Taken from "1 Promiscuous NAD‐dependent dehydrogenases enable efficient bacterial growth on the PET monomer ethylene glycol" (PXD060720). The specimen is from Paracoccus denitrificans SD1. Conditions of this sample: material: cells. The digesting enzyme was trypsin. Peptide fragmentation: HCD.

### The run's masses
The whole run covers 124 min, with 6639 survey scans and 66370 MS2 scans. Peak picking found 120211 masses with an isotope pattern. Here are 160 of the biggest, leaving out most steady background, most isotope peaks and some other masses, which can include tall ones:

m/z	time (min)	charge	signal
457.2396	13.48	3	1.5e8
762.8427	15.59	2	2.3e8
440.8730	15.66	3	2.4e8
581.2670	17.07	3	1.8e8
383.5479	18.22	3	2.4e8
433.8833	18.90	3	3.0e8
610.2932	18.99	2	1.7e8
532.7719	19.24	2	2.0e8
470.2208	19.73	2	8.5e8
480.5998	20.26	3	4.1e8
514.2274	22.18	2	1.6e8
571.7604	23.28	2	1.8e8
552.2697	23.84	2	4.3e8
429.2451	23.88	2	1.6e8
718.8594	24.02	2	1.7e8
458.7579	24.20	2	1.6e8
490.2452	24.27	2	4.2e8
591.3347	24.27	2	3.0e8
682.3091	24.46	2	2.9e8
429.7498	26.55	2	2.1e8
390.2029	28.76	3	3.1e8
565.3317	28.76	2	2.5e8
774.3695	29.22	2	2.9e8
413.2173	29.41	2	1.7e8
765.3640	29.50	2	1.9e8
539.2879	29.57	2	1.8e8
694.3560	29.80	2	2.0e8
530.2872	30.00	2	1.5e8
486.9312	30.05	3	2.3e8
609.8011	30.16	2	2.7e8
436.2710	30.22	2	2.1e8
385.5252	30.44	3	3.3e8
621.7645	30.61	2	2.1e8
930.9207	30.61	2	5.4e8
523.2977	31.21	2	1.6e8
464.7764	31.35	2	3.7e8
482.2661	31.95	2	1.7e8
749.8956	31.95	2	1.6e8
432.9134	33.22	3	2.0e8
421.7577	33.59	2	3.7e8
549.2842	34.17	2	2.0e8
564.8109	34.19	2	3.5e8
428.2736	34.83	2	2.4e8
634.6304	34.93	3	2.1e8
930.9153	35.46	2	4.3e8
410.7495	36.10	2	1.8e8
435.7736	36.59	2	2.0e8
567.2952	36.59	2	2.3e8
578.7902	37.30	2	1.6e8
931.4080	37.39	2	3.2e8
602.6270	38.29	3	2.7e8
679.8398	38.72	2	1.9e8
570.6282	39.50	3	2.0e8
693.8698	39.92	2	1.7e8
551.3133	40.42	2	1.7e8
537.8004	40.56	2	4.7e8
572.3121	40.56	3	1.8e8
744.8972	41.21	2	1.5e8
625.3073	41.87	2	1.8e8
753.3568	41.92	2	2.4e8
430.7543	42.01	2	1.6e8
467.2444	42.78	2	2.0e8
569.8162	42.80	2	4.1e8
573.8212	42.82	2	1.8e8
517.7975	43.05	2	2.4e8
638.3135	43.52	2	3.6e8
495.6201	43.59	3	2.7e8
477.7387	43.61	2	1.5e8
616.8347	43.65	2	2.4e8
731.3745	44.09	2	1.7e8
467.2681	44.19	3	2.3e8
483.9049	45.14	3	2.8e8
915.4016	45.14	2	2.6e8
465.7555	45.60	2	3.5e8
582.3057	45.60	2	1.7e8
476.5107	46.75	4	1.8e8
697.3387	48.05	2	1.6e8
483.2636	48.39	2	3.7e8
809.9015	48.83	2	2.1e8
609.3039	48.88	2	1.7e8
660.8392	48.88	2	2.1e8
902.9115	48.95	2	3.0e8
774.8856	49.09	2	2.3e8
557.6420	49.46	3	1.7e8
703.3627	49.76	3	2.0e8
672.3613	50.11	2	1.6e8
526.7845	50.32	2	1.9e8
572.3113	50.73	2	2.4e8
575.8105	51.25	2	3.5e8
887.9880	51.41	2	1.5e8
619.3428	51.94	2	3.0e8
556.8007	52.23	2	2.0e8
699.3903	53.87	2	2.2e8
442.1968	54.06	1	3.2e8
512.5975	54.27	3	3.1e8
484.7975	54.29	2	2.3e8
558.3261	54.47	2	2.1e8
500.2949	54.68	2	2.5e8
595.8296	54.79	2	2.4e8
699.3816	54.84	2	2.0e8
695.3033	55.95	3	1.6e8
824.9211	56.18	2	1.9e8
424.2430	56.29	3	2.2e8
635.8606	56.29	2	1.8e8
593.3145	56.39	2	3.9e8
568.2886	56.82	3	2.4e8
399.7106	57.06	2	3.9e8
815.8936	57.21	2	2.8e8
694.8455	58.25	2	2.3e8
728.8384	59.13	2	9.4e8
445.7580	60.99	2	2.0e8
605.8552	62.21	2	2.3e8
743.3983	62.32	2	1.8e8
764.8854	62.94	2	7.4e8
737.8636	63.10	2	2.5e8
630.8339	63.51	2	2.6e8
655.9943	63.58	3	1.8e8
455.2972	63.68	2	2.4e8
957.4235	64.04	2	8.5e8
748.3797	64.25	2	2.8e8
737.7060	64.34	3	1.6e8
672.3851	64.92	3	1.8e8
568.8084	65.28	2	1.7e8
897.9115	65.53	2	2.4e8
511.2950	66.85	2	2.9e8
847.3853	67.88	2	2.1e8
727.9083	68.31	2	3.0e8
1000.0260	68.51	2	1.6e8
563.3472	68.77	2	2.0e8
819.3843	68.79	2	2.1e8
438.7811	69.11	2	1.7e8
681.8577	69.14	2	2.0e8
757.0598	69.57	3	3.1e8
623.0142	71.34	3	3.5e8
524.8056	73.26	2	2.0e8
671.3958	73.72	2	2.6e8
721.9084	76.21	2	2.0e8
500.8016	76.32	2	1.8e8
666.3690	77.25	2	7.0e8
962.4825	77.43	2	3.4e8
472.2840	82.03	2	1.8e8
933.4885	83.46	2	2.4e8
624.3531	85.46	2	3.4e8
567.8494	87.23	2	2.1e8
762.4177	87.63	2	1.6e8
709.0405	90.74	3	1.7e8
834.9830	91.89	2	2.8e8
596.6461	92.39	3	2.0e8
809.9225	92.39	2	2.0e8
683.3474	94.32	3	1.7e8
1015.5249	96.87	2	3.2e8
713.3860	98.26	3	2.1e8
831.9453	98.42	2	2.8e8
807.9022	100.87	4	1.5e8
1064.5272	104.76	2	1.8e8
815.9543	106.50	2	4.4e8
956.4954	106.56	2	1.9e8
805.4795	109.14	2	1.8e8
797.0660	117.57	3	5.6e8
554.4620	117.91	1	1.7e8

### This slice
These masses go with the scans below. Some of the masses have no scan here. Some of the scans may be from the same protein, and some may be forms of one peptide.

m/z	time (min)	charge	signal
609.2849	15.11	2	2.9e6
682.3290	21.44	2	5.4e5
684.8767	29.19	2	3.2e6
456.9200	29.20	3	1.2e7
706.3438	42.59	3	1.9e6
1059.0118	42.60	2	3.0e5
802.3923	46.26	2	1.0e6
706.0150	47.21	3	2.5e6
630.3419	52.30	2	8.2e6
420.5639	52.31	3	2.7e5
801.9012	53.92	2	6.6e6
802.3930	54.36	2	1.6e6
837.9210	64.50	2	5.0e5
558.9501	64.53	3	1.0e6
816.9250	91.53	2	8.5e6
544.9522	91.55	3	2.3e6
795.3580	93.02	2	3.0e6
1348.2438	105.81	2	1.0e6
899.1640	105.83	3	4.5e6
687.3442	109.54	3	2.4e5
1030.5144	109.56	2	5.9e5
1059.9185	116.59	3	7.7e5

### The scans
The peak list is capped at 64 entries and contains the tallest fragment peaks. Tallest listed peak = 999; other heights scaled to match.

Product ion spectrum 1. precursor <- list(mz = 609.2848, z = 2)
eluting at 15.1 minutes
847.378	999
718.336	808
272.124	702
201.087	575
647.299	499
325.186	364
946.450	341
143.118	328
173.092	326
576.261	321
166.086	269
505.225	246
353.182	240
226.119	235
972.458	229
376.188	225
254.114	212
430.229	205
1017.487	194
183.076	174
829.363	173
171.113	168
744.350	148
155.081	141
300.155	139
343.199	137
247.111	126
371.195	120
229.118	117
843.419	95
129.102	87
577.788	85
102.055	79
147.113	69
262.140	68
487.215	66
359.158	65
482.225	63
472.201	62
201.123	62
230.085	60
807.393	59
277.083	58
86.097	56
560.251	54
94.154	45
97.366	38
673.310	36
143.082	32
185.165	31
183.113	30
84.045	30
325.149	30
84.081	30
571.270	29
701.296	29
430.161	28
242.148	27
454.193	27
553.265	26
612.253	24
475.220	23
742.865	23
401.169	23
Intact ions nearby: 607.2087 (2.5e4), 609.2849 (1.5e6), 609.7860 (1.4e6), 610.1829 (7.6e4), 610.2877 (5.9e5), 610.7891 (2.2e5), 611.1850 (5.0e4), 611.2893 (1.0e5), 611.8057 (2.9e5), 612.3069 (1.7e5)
First choice: EAAVEAAAENDK, 99%
Protein: Toxic anion resistance family protein (Pden_2951, A1B691)
Fragment annotation: imm(E-H2O) = 84.05, imm(K-NH3) = 84.08, a1 = 102.06, y1-H2O = 129.10, internal-AA = 143.08, internal-AV-CO = 143.12, y1 = 147.11, internal-AV = 171.11, a2 = 173.09, b2-H2O = 183.08, b2 = 201.09, internal-VE-CO = 201.12, internal-VE = 229.12, internal-AAV = 242.15, b3-H2O = 254.11, y2 = 262.14, b3 = 272.12, internal-AVE = 300.16, a4 = 343.20, b4-H2O = 353.18, y3-NH3 = 359.16, b4 = 371.20, b5-H2O = 482.23, y4-H2O = 487.22, y4 = 505.23, b6-H2O = 553.27, b6 = 571.27, y5 = 576.26, y6 = 647.30, y7 = 718.34, y8-H2O = 829.36, y8 = 847.38, y9 = 946.45, y10 = 1017.49
Likely co-fragmented peptide: VM[Oxidation]EVANEPGEK, charge 2, m/z 609.79; its peaks: b2 = 247.11, y4 = 430.23, b4 = 475.22, y6 = 673.31, y7 = 744.35, y8 = 843.42, y9 = 972.46

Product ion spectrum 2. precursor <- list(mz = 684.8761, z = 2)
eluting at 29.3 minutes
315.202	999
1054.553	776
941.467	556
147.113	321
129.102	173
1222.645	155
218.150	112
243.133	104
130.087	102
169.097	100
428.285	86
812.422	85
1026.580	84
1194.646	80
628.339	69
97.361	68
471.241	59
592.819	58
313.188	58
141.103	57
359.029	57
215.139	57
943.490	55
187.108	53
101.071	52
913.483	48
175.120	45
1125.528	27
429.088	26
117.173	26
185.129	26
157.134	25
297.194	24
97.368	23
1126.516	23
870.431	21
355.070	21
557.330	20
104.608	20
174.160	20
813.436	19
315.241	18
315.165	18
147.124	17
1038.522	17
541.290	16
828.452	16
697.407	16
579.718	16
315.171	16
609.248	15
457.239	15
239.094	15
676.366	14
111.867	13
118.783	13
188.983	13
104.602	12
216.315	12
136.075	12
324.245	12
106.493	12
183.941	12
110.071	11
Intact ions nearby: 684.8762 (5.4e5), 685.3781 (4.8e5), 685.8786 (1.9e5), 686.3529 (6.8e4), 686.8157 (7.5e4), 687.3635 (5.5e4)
First choice: LAQIDRDEIPAK, 99%
Protein: Toxic anion resistance family protein (Pden_2951, A1B691)
Fragment annotation: imm(Q) = 101.07, y1-H2O = 129.10, y1-NH3 = 130.09, internal-PA-CO = 141.10, y1 = 147.11, a2 = 157.13, internal-PA = 169.10, b2 = 185.13, internal-EI-CO = 215.14, y2 = 218.15, internal-EI = 243.13, y3-H2O = 297.19, b3 = 313.19, y3 = 315.20, y4 = 428.29, b8^2 = 471.24, b5 = 541.29, y5 = 557.33, y10^2 = 592.82, y11^2 = 628.34, precursor-NH3^2 = 676.37, b6 = 697.41, b7 = 812.42, y7 = 828.45, b8 = 941.47, y8 = 943.49, b9 = 1054.55, a11 = 1194.65, b11 = 1222.65

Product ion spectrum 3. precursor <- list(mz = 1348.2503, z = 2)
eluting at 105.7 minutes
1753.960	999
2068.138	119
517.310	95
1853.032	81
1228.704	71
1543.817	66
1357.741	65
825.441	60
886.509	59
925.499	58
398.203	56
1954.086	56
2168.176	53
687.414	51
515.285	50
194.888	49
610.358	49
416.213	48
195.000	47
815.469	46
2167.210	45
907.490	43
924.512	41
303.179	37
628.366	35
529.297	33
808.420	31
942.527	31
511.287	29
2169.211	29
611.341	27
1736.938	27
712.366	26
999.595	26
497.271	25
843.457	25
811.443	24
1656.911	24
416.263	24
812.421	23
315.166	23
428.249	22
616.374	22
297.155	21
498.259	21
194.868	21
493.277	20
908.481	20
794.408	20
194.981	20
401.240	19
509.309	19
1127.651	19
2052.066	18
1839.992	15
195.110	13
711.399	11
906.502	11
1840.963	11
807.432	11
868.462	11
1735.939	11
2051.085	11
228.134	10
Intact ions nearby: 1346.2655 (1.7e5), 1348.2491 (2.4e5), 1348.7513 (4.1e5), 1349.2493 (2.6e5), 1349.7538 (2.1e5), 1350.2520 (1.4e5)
First choice: INSTLVNTVPLWETQLAQAVTIQR, 90%
Protein: Toxic anion resistance family protein (Pden_2951, A1B691)
Fragment annotation: b2 = 228.13, b3-H2O = 297.16, y2 = 303.18, b3 = 315.17, b4-H2O = 398.20, internal-STLV = 401.24, b4 = 416.21, y3 = 416.26, internal-TLVN = 428.25, b5-H2O = 511.29, y4 = 517.31, b5 = 529.30, b6-H2O = 610.36, b6-NH3 = 611.34, y5 = 616.37, b6 = 628.37, y6 = 687.41, y7 = 815.47, b8-H2O = 825.44, b8 = 843.46, y8 = 886.51, b9-H2O = 924.51, b9-NH3 = 925.50, b9 = 942.53, y9 = 999.60, y10 = 1127.65, y11 = 1228.70, y12 = 1357.74, y13 = 1543.82, y14 = 1656.91, y15-H2O = 1735.94, y15-NH3 = 1736.94, y15 = 1753.96, y16 = 1853.03, y17 = 1954.09, y18-NH3 = 2051.09, y18 = 2068.14, y19 = 2167.21

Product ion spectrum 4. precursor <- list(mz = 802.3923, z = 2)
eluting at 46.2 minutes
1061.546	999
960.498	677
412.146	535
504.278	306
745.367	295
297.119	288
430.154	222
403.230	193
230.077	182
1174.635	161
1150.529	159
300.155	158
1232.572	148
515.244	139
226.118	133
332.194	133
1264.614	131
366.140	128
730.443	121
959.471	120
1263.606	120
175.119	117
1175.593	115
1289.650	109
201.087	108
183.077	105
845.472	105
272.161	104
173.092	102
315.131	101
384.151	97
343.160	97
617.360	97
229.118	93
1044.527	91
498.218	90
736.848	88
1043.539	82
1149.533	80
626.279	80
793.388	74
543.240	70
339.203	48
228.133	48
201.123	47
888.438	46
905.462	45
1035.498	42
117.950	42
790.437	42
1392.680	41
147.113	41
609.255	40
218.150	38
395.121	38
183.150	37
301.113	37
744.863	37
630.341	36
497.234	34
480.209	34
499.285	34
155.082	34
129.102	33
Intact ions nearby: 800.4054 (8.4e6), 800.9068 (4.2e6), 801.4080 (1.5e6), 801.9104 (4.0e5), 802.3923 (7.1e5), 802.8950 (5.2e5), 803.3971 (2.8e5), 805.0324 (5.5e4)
First choice: EANDLTN[Deamidated]DLLTANAK, 99%
Protein: Toxic anion resistance family protein (Pden_2951, A1B691)
Fragment annotation: y1-H2O = 129.10, y1 = 147.11, a2 = 173.09, b2-H2O = 183.08, b2 = 201.09, y2-NH3 = 201.12, y2 = 218.15, internal-DL = 229.12, internal-ND = 230.08, b3-H2O = 297.12, internal-AND = 301.11, b3 = 315.13, y3 = 332.19, internal-NDL = 343.16, y4 = 403.23, b4-H2O = 412.15, b4 = 430.15, y5 = 504.28, a5 = 515.24, b5 = 543.24, y6 = 617.36, b6-H2O = 626.28, y7 = 730.44, precursor-H2O^2 = 793.39, y8 = 845.47, y9 = 960.50, y10-H2O = 1043.54, y10-NH3 = 1044.53, y10 = 1061.55, y11 = 1174.64, y12 = 1289.65

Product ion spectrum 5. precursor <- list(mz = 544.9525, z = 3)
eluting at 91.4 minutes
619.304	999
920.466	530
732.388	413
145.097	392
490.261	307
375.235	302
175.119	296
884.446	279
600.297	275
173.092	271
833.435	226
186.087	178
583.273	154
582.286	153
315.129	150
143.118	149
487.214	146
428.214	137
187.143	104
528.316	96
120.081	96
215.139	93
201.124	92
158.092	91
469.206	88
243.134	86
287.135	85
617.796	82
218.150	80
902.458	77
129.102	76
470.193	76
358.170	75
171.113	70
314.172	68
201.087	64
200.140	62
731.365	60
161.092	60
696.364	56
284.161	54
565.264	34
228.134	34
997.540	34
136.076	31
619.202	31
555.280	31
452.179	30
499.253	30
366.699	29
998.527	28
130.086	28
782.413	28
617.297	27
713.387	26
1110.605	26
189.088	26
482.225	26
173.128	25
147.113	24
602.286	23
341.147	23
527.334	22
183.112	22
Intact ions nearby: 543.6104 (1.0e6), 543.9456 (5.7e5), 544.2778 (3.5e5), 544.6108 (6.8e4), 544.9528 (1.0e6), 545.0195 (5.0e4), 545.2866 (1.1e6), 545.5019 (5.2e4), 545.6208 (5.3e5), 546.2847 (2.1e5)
First choice: TANAELISTIEDSLR, 99%
Protein: Toxic anion resistance family protein (Pden_2951, A1B691)
Fragment annotation: a2 = 145.10, y1-NH3 = 158.09, internal-ST-CO = 161.09, b2 = 173.09, internal-IS-CO = 173.13, y1 = 175.12, internal-IS-H2O = 183.11, internal-AN = 186.09, internal-TI-CO = 187.14, internal-ST = 189.09, internal-AE = 201.09, internal-IS = 201.12, internal-TI = 215.14, internal-EL = 243.13, b3 = 287.14, internal-AEL = 314.17, internal-NAE = 315.13, b4-NH3 = 341.15, b4 = 358.17, y6^2 = 366.70, y3 = 375.24, internal-NAEL = 428.21, b5-H2O = 469.21, b5-NH3 = 470.19, b5 = 487.21, y4 = 490.26, b6-H2O = 582.29, b6-NH3 = 583.27, b6 = 600.30, y5 = 619.30, b7-NH3 = 696.36, b7 = 713.39, y6 = 732.39, y7 = 833.44, y8-H2O = 902.46, y8 = 920.47

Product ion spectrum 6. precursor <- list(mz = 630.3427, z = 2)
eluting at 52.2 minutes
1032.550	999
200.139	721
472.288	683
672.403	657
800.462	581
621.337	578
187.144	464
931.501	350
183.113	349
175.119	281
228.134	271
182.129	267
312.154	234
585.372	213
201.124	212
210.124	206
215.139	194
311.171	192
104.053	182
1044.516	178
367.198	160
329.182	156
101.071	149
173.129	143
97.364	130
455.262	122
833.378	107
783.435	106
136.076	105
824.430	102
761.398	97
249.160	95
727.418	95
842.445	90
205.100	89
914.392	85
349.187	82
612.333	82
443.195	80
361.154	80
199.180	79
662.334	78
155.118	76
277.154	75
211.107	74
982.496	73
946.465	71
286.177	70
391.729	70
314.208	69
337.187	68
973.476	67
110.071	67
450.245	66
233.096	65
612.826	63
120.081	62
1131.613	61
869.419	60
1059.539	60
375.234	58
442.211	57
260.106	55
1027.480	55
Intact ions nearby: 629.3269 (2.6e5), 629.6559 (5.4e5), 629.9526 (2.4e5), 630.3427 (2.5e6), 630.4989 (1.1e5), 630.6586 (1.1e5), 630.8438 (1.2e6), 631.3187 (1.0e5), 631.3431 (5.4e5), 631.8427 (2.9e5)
First choice: QVTMQSLPSIR, 99%
Protein: Toxic anion resistance family protein (Pden_2951, A1B691)
Fragment annotation: a1 = 101.07, imm(M) = 104.05, internal-VT-CO = 173.13, y1 = 175.12, internal-VT-H2O = 183.11, a2 = 200.14, internal-VT = 201.12, internal-TM-CO = 205.10, b2-H2O = 210.12, b2-NH3 = 211.11, b2 = 228.13, internal-TM = 233.10, internal-MQ = 260.11, b3-H2O = 311.17, b3-NH3 = 312.15, b3 = 329.18, internal-TMQ = 361.15, y3 = 375.23, y7-H2O^2 = 391.73, b4-H2O = 442.21, b4-NH3 = 443.20, y4-NH3 = 455.26, y4 = 472.29, y5 = 585.37, precursor-H2O^2 = 621.34, y6 = 672.40, y7-NH3 = 783.44, y7 = 800.46, y8 = 931.50, y9 = 1032.55, y10 = 1131.61

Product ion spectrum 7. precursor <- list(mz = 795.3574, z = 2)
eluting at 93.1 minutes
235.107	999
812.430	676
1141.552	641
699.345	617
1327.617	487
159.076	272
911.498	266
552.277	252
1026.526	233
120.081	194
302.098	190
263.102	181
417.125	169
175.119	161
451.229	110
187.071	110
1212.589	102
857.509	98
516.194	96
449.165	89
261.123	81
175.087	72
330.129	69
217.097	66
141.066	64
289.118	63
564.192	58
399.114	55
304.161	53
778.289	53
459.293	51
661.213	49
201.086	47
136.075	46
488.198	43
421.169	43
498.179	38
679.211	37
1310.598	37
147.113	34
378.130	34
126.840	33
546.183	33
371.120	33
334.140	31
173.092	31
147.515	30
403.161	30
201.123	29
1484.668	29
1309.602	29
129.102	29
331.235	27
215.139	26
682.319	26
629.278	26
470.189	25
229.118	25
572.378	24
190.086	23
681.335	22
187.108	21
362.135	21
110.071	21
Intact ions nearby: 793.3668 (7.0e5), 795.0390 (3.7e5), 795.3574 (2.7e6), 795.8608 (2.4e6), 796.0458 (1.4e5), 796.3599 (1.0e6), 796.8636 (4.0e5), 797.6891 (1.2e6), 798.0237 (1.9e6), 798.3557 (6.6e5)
First choice: no reliable match

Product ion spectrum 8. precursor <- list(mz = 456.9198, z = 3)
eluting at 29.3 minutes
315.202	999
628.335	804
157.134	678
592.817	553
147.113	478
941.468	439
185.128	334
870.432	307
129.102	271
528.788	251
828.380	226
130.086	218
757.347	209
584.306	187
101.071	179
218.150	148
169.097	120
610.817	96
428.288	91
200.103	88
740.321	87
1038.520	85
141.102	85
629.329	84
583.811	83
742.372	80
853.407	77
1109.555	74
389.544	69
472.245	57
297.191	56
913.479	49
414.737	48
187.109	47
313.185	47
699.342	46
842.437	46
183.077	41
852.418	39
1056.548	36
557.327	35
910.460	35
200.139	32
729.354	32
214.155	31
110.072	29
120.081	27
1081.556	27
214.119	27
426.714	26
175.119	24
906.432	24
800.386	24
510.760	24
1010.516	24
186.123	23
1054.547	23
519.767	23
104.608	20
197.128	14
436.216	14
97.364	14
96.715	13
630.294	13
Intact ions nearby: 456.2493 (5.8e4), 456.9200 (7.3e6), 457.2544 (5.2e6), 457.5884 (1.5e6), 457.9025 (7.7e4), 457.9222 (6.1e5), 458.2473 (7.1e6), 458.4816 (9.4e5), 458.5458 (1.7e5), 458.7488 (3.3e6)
The same neutral mass as scan 2, in a different charge state and at about the same time. Shared peaks include that scan's b9, y1, y2, y3, y4, y5, y10^2 and y11^2.
First choice: LAQIDRDEIPAK, 99%
Protein: Toxic anion resistance family protein (Pden_2951, A1B691)
Fragment annotation: imm(Q) = 101.07, y1-H2O = 129.10, y1-NH3 = 130.09, internal-PA-CO = 141.10, y1 = 147.11, a2 = 157.13, internal-PA = 169.10, b2 = 185.13, internal-AQ = 200.10, y2-H2O = 200.14, y2 = 218.15, y3-H2O = 297.19, b3 = 313.19, y3 = 315.20, y7^2 = 414.74, y4 = 428.29, y8^2 = 472.25, y9^2 = 528.79, y5 = 557.33, y10-H2O^2 = 583.81, y10-NH3^2 = 584.31, y10^2 = 592.82, y11^2 = 628.34, a8 = 913.48, b8 = 941.47, b9 = 1054.55

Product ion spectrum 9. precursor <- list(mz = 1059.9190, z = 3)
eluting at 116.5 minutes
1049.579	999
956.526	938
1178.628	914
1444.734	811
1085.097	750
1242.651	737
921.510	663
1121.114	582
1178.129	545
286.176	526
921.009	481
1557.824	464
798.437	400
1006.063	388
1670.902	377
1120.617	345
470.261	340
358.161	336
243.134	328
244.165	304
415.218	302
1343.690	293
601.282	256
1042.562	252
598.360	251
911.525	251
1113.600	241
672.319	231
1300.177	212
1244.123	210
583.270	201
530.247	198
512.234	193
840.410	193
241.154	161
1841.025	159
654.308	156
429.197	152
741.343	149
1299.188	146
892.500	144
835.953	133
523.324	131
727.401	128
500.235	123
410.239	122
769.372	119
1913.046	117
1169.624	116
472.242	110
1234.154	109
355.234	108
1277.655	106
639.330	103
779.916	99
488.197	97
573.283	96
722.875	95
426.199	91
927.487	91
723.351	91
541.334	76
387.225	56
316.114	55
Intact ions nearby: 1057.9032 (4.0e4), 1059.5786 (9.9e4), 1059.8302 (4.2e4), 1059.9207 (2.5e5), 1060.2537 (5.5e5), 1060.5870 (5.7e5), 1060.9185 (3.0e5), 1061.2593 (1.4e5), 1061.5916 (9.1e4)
First choice: not identified

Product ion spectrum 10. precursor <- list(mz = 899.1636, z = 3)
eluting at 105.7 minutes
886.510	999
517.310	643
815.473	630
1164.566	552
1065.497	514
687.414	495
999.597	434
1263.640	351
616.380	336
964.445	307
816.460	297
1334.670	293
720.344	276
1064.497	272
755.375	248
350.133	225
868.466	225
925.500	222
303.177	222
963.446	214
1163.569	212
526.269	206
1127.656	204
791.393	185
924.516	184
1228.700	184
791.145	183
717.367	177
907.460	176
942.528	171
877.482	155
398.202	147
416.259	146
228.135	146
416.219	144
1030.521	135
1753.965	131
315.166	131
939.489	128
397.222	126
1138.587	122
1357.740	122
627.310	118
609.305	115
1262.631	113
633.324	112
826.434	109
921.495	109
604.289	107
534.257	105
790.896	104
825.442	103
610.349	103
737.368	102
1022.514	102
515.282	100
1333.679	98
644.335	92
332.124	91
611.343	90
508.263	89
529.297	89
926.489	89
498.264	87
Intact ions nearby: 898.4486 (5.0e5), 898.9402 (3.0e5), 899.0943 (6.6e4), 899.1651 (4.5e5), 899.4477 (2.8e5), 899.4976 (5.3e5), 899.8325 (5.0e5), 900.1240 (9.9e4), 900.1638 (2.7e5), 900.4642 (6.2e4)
Same neutral mass as scan 3, in a different charge state and at about the same time. Shared peaks include scan 3's y6, y7, y8, y9, y10, y11, y12 and y15.
First choice: INSTLVNTVPLWETQLAQAVTIQR, 99%
Protein: Toxic anion resistance family protein (Pden_2951, A1B691)
Fragment annotation: b2 = 228.14, y2 = 303.18, b3 = 315.17, internal-PLW = 397.22, b4-H2O = 398.20, b4 = 416.22, y3 = 416.26, y4 = 517.31, internal-PLWE = 526.27, b5 = 529.30, b6-H2O = 610.35, b6-NH3 = 611.34, y5 = 616.38, internal-PLWET = 627.31, y6 = 687.41, internal-PLWETQ = 755.38, y7 = 815.47, b8-H2O = 825.44, b8-NH3 = 826.43, y15-H2O^2 = 868.47, y15^2 = 877.48, y8 = 886.51, b9-H2O = 924.52, b9-NH3 = 925.50, b9 = 942.53, y9 = 999.60, y10 = 1127.66, y11 = 1228.70, y12 = 1357.74, y15 = 1753.97

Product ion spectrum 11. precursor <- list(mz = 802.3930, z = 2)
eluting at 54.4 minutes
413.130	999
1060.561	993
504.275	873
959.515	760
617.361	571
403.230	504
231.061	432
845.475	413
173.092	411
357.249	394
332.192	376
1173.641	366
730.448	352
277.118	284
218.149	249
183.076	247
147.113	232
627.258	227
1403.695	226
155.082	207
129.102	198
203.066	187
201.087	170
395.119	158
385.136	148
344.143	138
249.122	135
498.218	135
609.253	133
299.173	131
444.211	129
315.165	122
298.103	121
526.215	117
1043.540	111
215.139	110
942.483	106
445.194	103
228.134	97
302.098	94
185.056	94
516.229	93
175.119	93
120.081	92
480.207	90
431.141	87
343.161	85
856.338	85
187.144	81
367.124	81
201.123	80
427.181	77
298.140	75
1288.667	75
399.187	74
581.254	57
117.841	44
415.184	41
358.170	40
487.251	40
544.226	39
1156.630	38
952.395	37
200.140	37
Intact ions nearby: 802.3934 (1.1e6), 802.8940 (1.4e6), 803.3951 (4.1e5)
Same precursor as scan 4, but 8 min later. A modification may sit on another residue here, which would move the fragments between the two sites. Shared peaks include scan 4's y1, y2, y3, y4, y5, y6, y7 and y8.
First choice: EAN[Deamidated]DLTNDLLTANAK, 99%
Protein: Toxic anion resistance family protein (Pden_2951, A1B691)
Fragment annotation: y1-H2O = 129.10, y1 = 147.11, a2 = 173.09, b2-H2O = 183.08, internal-LT-CO = 187.14, y2-H2O = 200.14, b2 = 201.09, y2-NH3 = 201.12, internal-N[Deamidated]D-CO = 203.07, internal-LT = 215.14, y2 = 218.15, internal-N[Deamidated]D = 231.06, b3-H2O = 298.10, internal-AN[Deamidated]D = 302.10, y3-NH3 = 315.17, y3 = 332.19, internal-NDL = 343.16, internal-N[Deamidated]DL = 344.14, internal-TANA = 358.17, y4 = 403.23, b4-H2O = 413.13, internal-AN[Deamidated]DL = 415.18, b4 = 431.14, internal-DLTN = 444.21, internal-N[Deamidated]DLT = 445.19, y5-NH3 = 487.25, y5 = 504.28, a5 = 516.23, b5-H2O = 526.22, b5 = 544.23, y6 = 617.36, b6-H2O = 627.26, y7 = 730.45, y8 = 845.48, b8-H2O = 856.34, y9-NH3 = 942.48, y9 = 959.52, y10-NH3 = 1043.54, y10 = 1060.56, y11-NH3 = 1156.63, y11 = 1173.64, y12 = 1288.67, y13 = 1403.70

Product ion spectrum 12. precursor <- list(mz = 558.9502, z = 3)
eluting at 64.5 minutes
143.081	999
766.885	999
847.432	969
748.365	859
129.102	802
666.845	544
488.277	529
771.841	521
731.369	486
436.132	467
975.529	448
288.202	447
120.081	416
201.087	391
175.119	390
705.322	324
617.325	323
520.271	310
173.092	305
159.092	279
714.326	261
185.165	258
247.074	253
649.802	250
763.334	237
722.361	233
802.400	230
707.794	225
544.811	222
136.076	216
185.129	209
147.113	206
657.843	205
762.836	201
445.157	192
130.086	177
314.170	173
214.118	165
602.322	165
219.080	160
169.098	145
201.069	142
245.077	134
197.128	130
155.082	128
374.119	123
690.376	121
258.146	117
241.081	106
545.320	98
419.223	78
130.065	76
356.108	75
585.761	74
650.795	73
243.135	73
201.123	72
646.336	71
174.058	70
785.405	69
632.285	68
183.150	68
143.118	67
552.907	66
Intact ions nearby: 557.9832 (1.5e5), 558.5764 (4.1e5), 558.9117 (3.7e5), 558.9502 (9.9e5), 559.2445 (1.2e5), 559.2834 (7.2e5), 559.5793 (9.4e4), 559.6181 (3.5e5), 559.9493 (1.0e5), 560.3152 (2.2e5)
First choice: AAAEEDLKVMEAELR, 99%
Protein: Toxic anion resistance family protein (Pden_2951, A1B691)
Fragment annotation: b2 = 143.08, internal-AE-CO = 173.09, y1 = 175.12, internal-AE = 201.09, b3 = 214.12, internal-EL = 243.14, internal-ED = 245.08, y2 = 288.20, internal-AEL = 314.17, internal-EED-H2O = 356.11, internal-EED = 374.12, internal-AEED = 445.16, y4 = 488.28, y9^2 = 544.81, y10^2 = 602.32, y5 = 617.33, y11-H2O^2 = 657.84, y11^2 = 666.85, y12-H2O^2 = 722.36, y12^2 = 731.37, y6 = 748.37, y13^2 = 766.89, y14^2 = 802.40, y7 = 847.43, y8 = 975.53

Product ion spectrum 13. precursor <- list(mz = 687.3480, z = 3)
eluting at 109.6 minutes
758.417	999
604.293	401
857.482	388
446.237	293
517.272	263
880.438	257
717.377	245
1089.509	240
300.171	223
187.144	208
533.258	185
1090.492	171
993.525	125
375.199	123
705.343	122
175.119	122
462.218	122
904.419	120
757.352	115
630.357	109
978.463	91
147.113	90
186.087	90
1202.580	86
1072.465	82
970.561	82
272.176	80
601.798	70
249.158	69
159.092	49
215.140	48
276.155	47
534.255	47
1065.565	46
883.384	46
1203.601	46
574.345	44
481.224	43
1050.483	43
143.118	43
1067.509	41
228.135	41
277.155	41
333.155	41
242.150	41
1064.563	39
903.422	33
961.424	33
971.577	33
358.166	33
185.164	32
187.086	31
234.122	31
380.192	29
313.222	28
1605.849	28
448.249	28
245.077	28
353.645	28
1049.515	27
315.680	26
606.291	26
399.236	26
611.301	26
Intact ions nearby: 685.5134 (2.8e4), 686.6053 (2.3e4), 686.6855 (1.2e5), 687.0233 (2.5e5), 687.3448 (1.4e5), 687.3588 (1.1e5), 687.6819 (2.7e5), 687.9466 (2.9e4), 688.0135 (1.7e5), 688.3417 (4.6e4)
First choice: TLNFYDELALYIAAGEEK, 99%
Protein: Toxic anion resistance family protein (Pden_2951, A1B691)
Fragment annotation: y1 = 147.11, a2 = 187.14, b2 = 215.14, y2 = 276.16, y4 = 462.22, y5 = 533.26, y6 = 604.29, y7 = 717.38, y8 = 880.44, b7 = 883.38, b8-H2O = 978.46, y9 = 993.53, b9-NH3 = 1050.48, y10 = 1064.56, y10 isotope = 1065.57, b9 = 1067.51
Likely co-fragmented peptide: IWVNDEFGQLVAGLAAAER, charge 3, m/z 687.03; its peaks: y1 = 175.12, b2 = 300.17, y3 = 375.20, b3 = 399.24, y4 = 446.24, y5 = 517.27, y6 = 630.36, b6 = 757.35, y8 = 758.42, y9 = 857.48, b7 = 904.42, y10 = 970.56, b10 = 1202.58

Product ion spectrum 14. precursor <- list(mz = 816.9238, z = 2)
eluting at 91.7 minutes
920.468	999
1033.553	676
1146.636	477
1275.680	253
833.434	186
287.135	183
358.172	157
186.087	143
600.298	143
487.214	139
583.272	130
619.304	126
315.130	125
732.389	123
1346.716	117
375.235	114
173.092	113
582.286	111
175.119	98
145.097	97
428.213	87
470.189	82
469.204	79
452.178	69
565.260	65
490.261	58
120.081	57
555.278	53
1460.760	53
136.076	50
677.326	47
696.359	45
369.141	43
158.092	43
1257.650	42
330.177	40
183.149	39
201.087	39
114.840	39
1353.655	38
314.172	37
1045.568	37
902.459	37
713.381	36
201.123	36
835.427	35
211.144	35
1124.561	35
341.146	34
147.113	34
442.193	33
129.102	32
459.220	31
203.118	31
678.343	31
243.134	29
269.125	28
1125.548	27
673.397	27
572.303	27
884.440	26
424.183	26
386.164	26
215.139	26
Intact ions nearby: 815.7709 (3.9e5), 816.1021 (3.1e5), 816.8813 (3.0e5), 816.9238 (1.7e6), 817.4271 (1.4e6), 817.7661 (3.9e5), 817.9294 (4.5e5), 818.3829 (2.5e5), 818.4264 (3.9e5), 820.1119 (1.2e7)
Same neutral mass as scan 5, in a different charge state and at about the same time. Recurring here: that scan's b7, y1, y3, y4, y5, y6, y7 and y8.
First choice: TANAELISTIEDSLR, 99%
Protein: Toxic anion resistance family protein (Pden_2951, A1B691)
Fragment annotation: a2 = 145.10, y1-NH3 = 158.09, b2 = 173.09, y1 = 175.12, internal-AN = 186.09, internal-AE = 201.09, internal-IS = 201.12, internal-TI = 215.14, internal-EL = 243.13, b3-H2O = 269.13, b3 = 287.14, internal-AEL = 314.17, internal-NAE = 315.13, a4 = 330.18, b4-NH3 = 341.15, b4 = 358.17, y3 = 375.24, internal-ANAE = 386.16, internal-NAEL = 428.21, a5 = 459.22, b5-H2O = 469.20, b5-NH3 = 470.19, b5 = 487.21, y4 = 490.26, a6 = 572.30, b6-H2O = 582.29, b6-NH3 = 583.27, b6 = 600.30, y5 = 619.30, b7-NH3 = 696.36, b7 = 713.38, y6 = 732.39, y7 = 833.43, b9-NH3 = 884.44, y8-H2O = 902.46, y8 = 920.47, y9 = 1033.55, y10 = 1146.64, y11 = 1275.68, y12 = 1346.72, y13 = 1460.76

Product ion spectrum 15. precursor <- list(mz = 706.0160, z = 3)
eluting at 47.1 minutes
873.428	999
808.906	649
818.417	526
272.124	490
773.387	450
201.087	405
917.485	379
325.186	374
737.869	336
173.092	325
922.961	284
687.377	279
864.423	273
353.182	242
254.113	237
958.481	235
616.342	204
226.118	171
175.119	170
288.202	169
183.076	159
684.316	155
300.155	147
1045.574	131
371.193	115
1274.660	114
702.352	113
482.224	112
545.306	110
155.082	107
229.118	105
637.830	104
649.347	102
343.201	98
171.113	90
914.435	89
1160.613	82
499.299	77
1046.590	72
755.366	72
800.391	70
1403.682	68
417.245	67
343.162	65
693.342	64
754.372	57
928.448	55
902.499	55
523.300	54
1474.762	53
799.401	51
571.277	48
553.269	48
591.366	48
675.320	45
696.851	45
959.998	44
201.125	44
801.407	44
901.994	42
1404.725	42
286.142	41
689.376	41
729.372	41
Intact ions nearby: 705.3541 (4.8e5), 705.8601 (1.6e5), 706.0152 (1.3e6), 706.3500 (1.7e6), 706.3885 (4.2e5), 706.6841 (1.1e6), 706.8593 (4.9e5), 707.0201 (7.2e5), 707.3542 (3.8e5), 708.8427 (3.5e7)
Against scan 1, this peptide measures about 898.47 Da heavier. Recurring here: that scan's b2, b3, b4 and b6. Moved by the same mass: that scan's y1 to 1045.57 (y9 here), y2 to 1160.61 (y10 here), y4 to 1403.68 (y12 here).
First choice: EAAVEAAAENDKVMAAQELR, 99%
Protein: Toxic anion resistance family protein (Pden_2951, A1B691)
Fragment annotation: internal-AV = 171.11, a2 = 173.09, y1 = 175.12, b2-H2O = 183.08, b2 = 201.09, internal-VE-CO = 201.13, internal-VE = 229.12, b3-H2O = 254.11, b3 = 272.12, y2 = 288.20, internal-AVE = 300.16, internal-EAAA = 343.16, b4-H2O = 353.18, b4 = 371.19, y3 = 417.25, b5-H2O = 482.22, y9^2 = 523.30, y4 = 545.31, b6 = 571.28, y5 = 616.34, y11^2 = 637.83, y6 = 687.38, y12-H2O^2 = 693.34, y12^2 = 702.35, y13^2 = 737.87, y14^2 = 773.39, y15-NH3^2 = 800.39, y15^2 = 808.91, y7 = 818.42, y16-H2O^2 = 864.42, y16^2 = 873.43, y8 = 917.49, y17^2 = 922.96, y18^2 = 958.48, y9 = 1045.57, y10 = 1160.61, y11 = 1274.66, y12 = 1403.68

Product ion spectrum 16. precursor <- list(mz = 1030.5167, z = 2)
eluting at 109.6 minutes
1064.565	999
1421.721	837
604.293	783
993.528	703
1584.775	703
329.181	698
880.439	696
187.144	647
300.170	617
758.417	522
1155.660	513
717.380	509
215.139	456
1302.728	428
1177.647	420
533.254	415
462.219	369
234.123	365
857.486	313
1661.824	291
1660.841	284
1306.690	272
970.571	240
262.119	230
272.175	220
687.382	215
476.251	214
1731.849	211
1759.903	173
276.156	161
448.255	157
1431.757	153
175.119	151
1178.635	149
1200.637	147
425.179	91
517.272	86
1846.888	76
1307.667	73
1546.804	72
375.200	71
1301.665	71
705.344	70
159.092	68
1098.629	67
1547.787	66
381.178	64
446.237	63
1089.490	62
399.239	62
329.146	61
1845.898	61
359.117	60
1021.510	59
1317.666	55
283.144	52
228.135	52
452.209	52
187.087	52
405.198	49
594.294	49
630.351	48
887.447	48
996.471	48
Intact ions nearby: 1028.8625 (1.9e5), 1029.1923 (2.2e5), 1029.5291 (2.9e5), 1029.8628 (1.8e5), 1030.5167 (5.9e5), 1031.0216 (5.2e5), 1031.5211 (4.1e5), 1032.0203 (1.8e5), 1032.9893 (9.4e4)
The same neutral mass as scan 13, in a different charge state and at about the same time. The peaks in common include that scan's y2, y4, y5, y6, y7, y8, y9 and y10.
First choice: TLNFYDELALYIAAGEEK, 99%
Protein: Toxic anion resistance family protein (Pden_2951, A1B691)
Fragment annotation: a2 = 187.14, b2 = 215.14, internal-LN = 228.14, internal-NF-CO = 234.12, internal-NF = 262.12, y2 = 276.16, internal-AAGE = 329.15, b3 = 329.18, y3 = 405.20, a4 = 448.26, y4 = 462.22, b4 = 476.25, y5 = 533.25, y6 = 604.29, y7 = 717.38, y8 = 880.44, y9 = 993.53, b8 = 996.47, precursor-H2O^2 = 1021.51, y10 = 1064.57, y11 = 1177.65, y12 = 1306.69, y13 = 1421.72, y14 = 1584.78, y15 = 1731.85, y16 = 1845.90, y16 isotope = 1846.89
Likely co-fragmented peptide: IWVNDEFGQLVAGLAAAER, charge 2, m/z 1030.04; its peaks: y1 = 175.12, b2 = 300.17, y3 = 375.20, b3 = 399.24, y4 = 446.24, y5 = 517.27, y7 = 687.38, y8 = 758.42, y9 = 857.49, y10 = 970.57, y11 = 1098.63, y14 = 1431.76, y16 = 1660.84, y17 = 1759.90

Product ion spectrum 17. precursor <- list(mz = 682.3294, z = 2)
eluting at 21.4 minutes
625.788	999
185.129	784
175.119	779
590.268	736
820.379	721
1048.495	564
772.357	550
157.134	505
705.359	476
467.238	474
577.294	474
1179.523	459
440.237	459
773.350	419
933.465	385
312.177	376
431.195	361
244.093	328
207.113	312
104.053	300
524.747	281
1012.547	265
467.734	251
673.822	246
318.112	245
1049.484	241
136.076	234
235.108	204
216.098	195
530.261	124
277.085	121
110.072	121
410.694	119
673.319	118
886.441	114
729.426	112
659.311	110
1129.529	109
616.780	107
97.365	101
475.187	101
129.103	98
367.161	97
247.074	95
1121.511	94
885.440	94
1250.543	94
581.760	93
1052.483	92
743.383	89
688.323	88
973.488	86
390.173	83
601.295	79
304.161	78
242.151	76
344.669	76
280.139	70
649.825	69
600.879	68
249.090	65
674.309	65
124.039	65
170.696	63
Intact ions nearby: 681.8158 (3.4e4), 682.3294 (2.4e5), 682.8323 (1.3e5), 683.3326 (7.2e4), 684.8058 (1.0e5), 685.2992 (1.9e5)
First choice: IAMDLDQHQHR, 99%
Protein: Toxic anion resistance family protein (Pden_2951, A1B691)
Fragment annotation: imm(M) = 104.05, imm(H) = 110.07, a2 = 157.13, y1 = 175.12, b2 = 185.13, internal-DQ-CO = 216.10, internal-DQ = 244.09, internal-MD = 247.07, y2 = 312.18, internal-AMD = 318.11, y5-NH3^2 = 344.67, y6^2 = 410.69, b4 = 431.20, y3 = 440.24, y7^2 = 467.24, internal-MDLD = 475.19, y8^2 = 524.75, y4 = 577.29, y9-NH3^2 = 581.76, y9^2 = 590.27, y10-H2O^2 = 616.78, y10^2 = 625.79, b6 = 659.31, precursor-H2O^2 = 673.32, precursor-NH3^2 = 673.82, y5-NH3 = 688.32, y5 = 705.36, y6 = 820.38, y7 = 933.47, y8 = 1048.50, b9 = 1052.48, y9 = 1179.52

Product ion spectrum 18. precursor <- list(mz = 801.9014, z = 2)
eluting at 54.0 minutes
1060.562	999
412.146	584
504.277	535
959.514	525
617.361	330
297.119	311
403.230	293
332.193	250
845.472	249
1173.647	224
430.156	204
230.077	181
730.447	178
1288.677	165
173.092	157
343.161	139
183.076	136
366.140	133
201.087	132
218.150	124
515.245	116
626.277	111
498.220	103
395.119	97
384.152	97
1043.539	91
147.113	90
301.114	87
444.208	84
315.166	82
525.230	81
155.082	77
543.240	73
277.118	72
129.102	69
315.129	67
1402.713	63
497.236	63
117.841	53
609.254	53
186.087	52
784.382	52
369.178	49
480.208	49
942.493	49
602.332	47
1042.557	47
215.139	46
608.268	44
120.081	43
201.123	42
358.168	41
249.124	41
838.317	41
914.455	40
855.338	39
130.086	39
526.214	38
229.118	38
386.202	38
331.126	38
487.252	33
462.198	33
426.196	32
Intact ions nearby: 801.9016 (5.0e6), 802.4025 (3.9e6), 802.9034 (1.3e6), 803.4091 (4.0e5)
Relative to scan 4, the neutral mass is about 0.98 Da lighter. Shared peaks include scan 4's y1, y2, y3, y4, y5, y6, y7 and y8. Moved by the same mass: that scan's y9 to 959.51, y10 to 1060.56, y11 to 1173.65, y12 to 1288.68.
First choice: EANDLTNDLLTANAK, 99%
Protein: Toxic anion resistance family protein (Pden_2951, A1B691)
Fragment annotation: y1-H2O = 129.10, y1-NH3 = 130.09, y1 = 147.11, a2 = 173.09, b2-H2O = 183.08, internal-AN = 186.09, b2 = 201.09, y2-NH3 = 201.12, internal-LT = 215.14, y2 = 218.15, internal-DL = 229.12, internal-ND = 230.08, b3-H2O = 297.12, internal-AND = 301.11, b3 = 315.13, y3-NH3 = 315.17, internal-TND = 331.13, y3 = 332.19, internal-NDL = 343.16, y4-NH3 = 386.20, y4 = 403.23, b4-H2O = 412.15, b4 = 430.16, internal-NDLT = 444.21, y5-NH3 = 487.25, y5 = 504.28, a5 = 515.25, b5-H2O = 525.23, b5-NH3 = 526.21, b5 = 543.24, y6 = 617.36, b6-H2O = 626.28, y7 = 730.45, y8 = 845.47, y9-NH3 = 942.49, y9 = 959.51, y10-H2O = 1042.56, y10-NH3 = 1043.54, y10 = 1060.56, y11 = 1173.65, y12 = 1288.68, y13 = 1402.71

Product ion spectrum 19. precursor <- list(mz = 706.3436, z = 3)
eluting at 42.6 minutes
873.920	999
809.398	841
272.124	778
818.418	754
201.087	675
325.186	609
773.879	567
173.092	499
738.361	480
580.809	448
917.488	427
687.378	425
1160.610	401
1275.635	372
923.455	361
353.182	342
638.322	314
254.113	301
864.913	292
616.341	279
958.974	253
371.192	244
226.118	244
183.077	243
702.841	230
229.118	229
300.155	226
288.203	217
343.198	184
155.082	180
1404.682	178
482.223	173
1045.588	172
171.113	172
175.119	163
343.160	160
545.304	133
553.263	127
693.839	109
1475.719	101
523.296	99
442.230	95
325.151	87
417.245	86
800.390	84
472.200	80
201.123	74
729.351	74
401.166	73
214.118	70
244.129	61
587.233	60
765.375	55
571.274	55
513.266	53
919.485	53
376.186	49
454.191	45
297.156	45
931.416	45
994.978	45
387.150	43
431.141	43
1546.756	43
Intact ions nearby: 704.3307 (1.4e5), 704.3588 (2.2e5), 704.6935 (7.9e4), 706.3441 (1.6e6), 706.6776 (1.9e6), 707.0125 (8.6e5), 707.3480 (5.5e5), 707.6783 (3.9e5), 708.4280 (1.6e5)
Compared with scan 15, the neutral mass is about 0.98 Da heavier. Shared peaks include that scan's y4, y5, y6, y7, y8, y9, y9^2 and y10. Moved by the same mass, divided by the ion's charge: scan 15's y11 to 1275.64, y11^2 to 638.32, y12 to 1404.68, y12^2 to 702.84, y13^2 to 738.36.
First choice: EAAVEAAAEN[Deamidated]DKVMAAQELR, 99%
Protein: Toxic anion resistance family protein (Pden_2951, A1B691)
Fragment annotation: internal-AV = 171.11, a2 = 173.09, y1 = 175.12, b2-H2O = 183.08, b2 = 201.09, internal-VE-CO = 201.12, internal-AAA = 214.12, internal-VE = 229.12, a3 = 244.13, b3-H2O = 254.11, b3 = 272.12, y2 = 288.20, internal-AVE = 300.16, internal-EAAA = 343.16, a4 = 343.20, b4-H2O = 353.18, b4 = 371.19, internal-AAEN[Deamidated] = 387.15, y3 = 417.25, internal-AEN[Deamidated]D = 431.14, internal-AQEL = 442.23, b5-H2O = 482.22, y9^2 = 523.30, y4 = 545.30, b6-H2O = 553.26, b6 = 571.27, y10^2 = 580.81, y5 = 616.34, y11^2 = 638.32, y6 = 687.38, y12-H2O^2 = 693.84, y12^2 = 702.84, y13-H2O^2 = 729.35, y13^2 = 738.36, y14^2 = 773.88, y15-H2O^2 = 800.39, y15^2 = 809.40, y7 = 818.42, y16-H2O^2 = 864.91, y16^2 = 873.92, y8 = 917.49, y17^2 = 923.46, y18^2 = 958.97, y9 = 1045.59, y10 = 1160.61, y11 = 1275.64, y12 = 1404.68, y13 = 1475.72, y14 = 1546.76

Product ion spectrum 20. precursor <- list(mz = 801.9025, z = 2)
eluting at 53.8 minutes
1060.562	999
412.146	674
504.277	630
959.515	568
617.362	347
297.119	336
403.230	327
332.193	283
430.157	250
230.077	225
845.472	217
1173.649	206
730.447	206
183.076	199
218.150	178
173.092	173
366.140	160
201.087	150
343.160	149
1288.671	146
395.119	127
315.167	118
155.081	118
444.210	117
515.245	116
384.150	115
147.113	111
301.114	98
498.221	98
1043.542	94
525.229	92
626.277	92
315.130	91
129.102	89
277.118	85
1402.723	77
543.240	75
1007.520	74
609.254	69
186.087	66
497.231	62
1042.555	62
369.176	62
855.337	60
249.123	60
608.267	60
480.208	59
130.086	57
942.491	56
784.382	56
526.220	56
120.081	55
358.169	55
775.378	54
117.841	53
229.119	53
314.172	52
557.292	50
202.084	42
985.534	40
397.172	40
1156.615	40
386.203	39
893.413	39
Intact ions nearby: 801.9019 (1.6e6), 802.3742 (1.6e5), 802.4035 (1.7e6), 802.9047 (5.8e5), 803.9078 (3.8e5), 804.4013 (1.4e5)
The same precursor as scan 18 and at about the same time. Recurring here: scan 18's y6, y7, y8, y9, y10, y11, y12 and y13.
First choice: EANDLTNDLLTANAK, 99%
Protein: Toxic anion resistance family protein (Pden_2951, A1B691)
Fragment annotation: y1-H2O = 129.10, y1-NH3 = 130.09, y1 = 147.11, a2 = 173.09, b2-H2O = 183.08, internal-AN = 186.09, b2 = 201.09, internal-ND-CO = 202.08, y2 = 218.15, internal-DL = 229.12, internal-ND = 230.08, b3-H2O = 297.12, internal-AND = 301.11, b3 = 315.13, y3-NH3 = 315.17, y3 = 332.19, internal-NDL = 343.16, y4-NH3 = 386.20, y4 = 403.23, b4-H2O = 412.15, b4 = 430.16, internal-NDLT = 444.21, y5 = 504.28, a5 = 515.25, b5-H2O = 525.23, b5 = 543.24, y6 = 617.36, b6-H2O = 626.28, y7 = 730.45, y8 = 845.47, y9-NH3 = 942.49, y9 = 959.52, y10-H2O = 1042.56, y10-NH3 = 1043.54, y10 = 1060.56, y11-NH3 = 1156.62, y11 = 1173.65, y12 = 1288.67, y13 = 1402.72

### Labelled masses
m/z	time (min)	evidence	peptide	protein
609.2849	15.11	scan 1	EAAVEAAAENDK	Toxic anion resistance family protein (A1B691)
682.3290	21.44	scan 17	IAMDLDQHQHR	Toxic anion resistance family protein (A1B691)
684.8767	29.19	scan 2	LAQIDRDEIPAK	Toxic anion resistance family protein (A1B691)
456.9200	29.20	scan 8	LAQIDRDEIPAK	Toxic anion resistance family protein (A1B691)
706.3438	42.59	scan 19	EAAVEAAAEN[Deamidated]DKVMAAQELR	Toxic anion resistance family protein (A1B691)
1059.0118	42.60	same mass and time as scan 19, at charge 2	EAAVEAAAEN[Deamidated]DKVMAAQELR	Toxic anion resistance family protein (A1B691)
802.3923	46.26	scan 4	EANDLTN[Deamidated]DLLTANAK	Toxic anion resistance family protein (A1B691)
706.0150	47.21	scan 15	EAAVEAAAENDKVMAAQELR	Toxic anion resistance family protein (A1B691)
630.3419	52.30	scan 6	QVTMQSLPSIR	Toxic anion resistance family protein (A1B691)
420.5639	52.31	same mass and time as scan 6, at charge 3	QVTMQSLPSIR	Toxic anion resistance family protein (A1B691)
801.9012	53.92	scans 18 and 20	EANDLTNDLLTANAK	Toxic anion resistance family protein (A1B691)
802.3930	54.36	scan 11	EAN[Deamidated]DLTNDLLTANAK	Toxic anion resistance family protein (A1B691)
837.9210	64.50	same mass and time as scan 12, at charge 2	AAAEEDLKVMEAELR	Toxic anion resistance family protein (A1B691)
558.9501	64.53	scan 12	AAAEEDLKVMEAELR	Toxic anion resistance family protein (A1B691)
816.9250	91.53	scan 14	TANAELISTIEDSLR	Toxic anion resistance family protein (A1B691)
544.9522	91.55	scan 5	TANAELISTIEDSLR	Toxic anion resistance family protein (A1B691)
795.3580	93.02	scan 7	no label	-
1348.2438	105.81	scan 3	INSTLVNTVPLWETQLAQAVTIQR	Toxic anion resistance family protein (A1B691)
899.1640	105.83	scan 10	INSTLVNTVPLWETQLAQAVTIQR	Toxic anion resistance family protein (A1B691)
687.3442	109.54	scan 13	TLNFYDELALYIAAGEEK	Toxic anion resistance family protein (A1B691)
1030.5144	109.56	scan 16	TLNFYDELALYIAAGEEK	Toxic anion resistance family protein (A1B691)
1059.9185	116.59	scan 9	no label	-

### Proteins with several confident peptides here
- Scans 1, 2, 3, 4, 5, 6, 8, 10, 11, 12, 13, 14, 15, 16, 17, 18, 19 and 20: 10 peptides of Toxic anion resistance family protein (Pden_2951, A1B691). These scans cover residues 151-161, 176-225, 246-256, 269-292, 302-316, 341-355 and 365-379 of its 397 residues.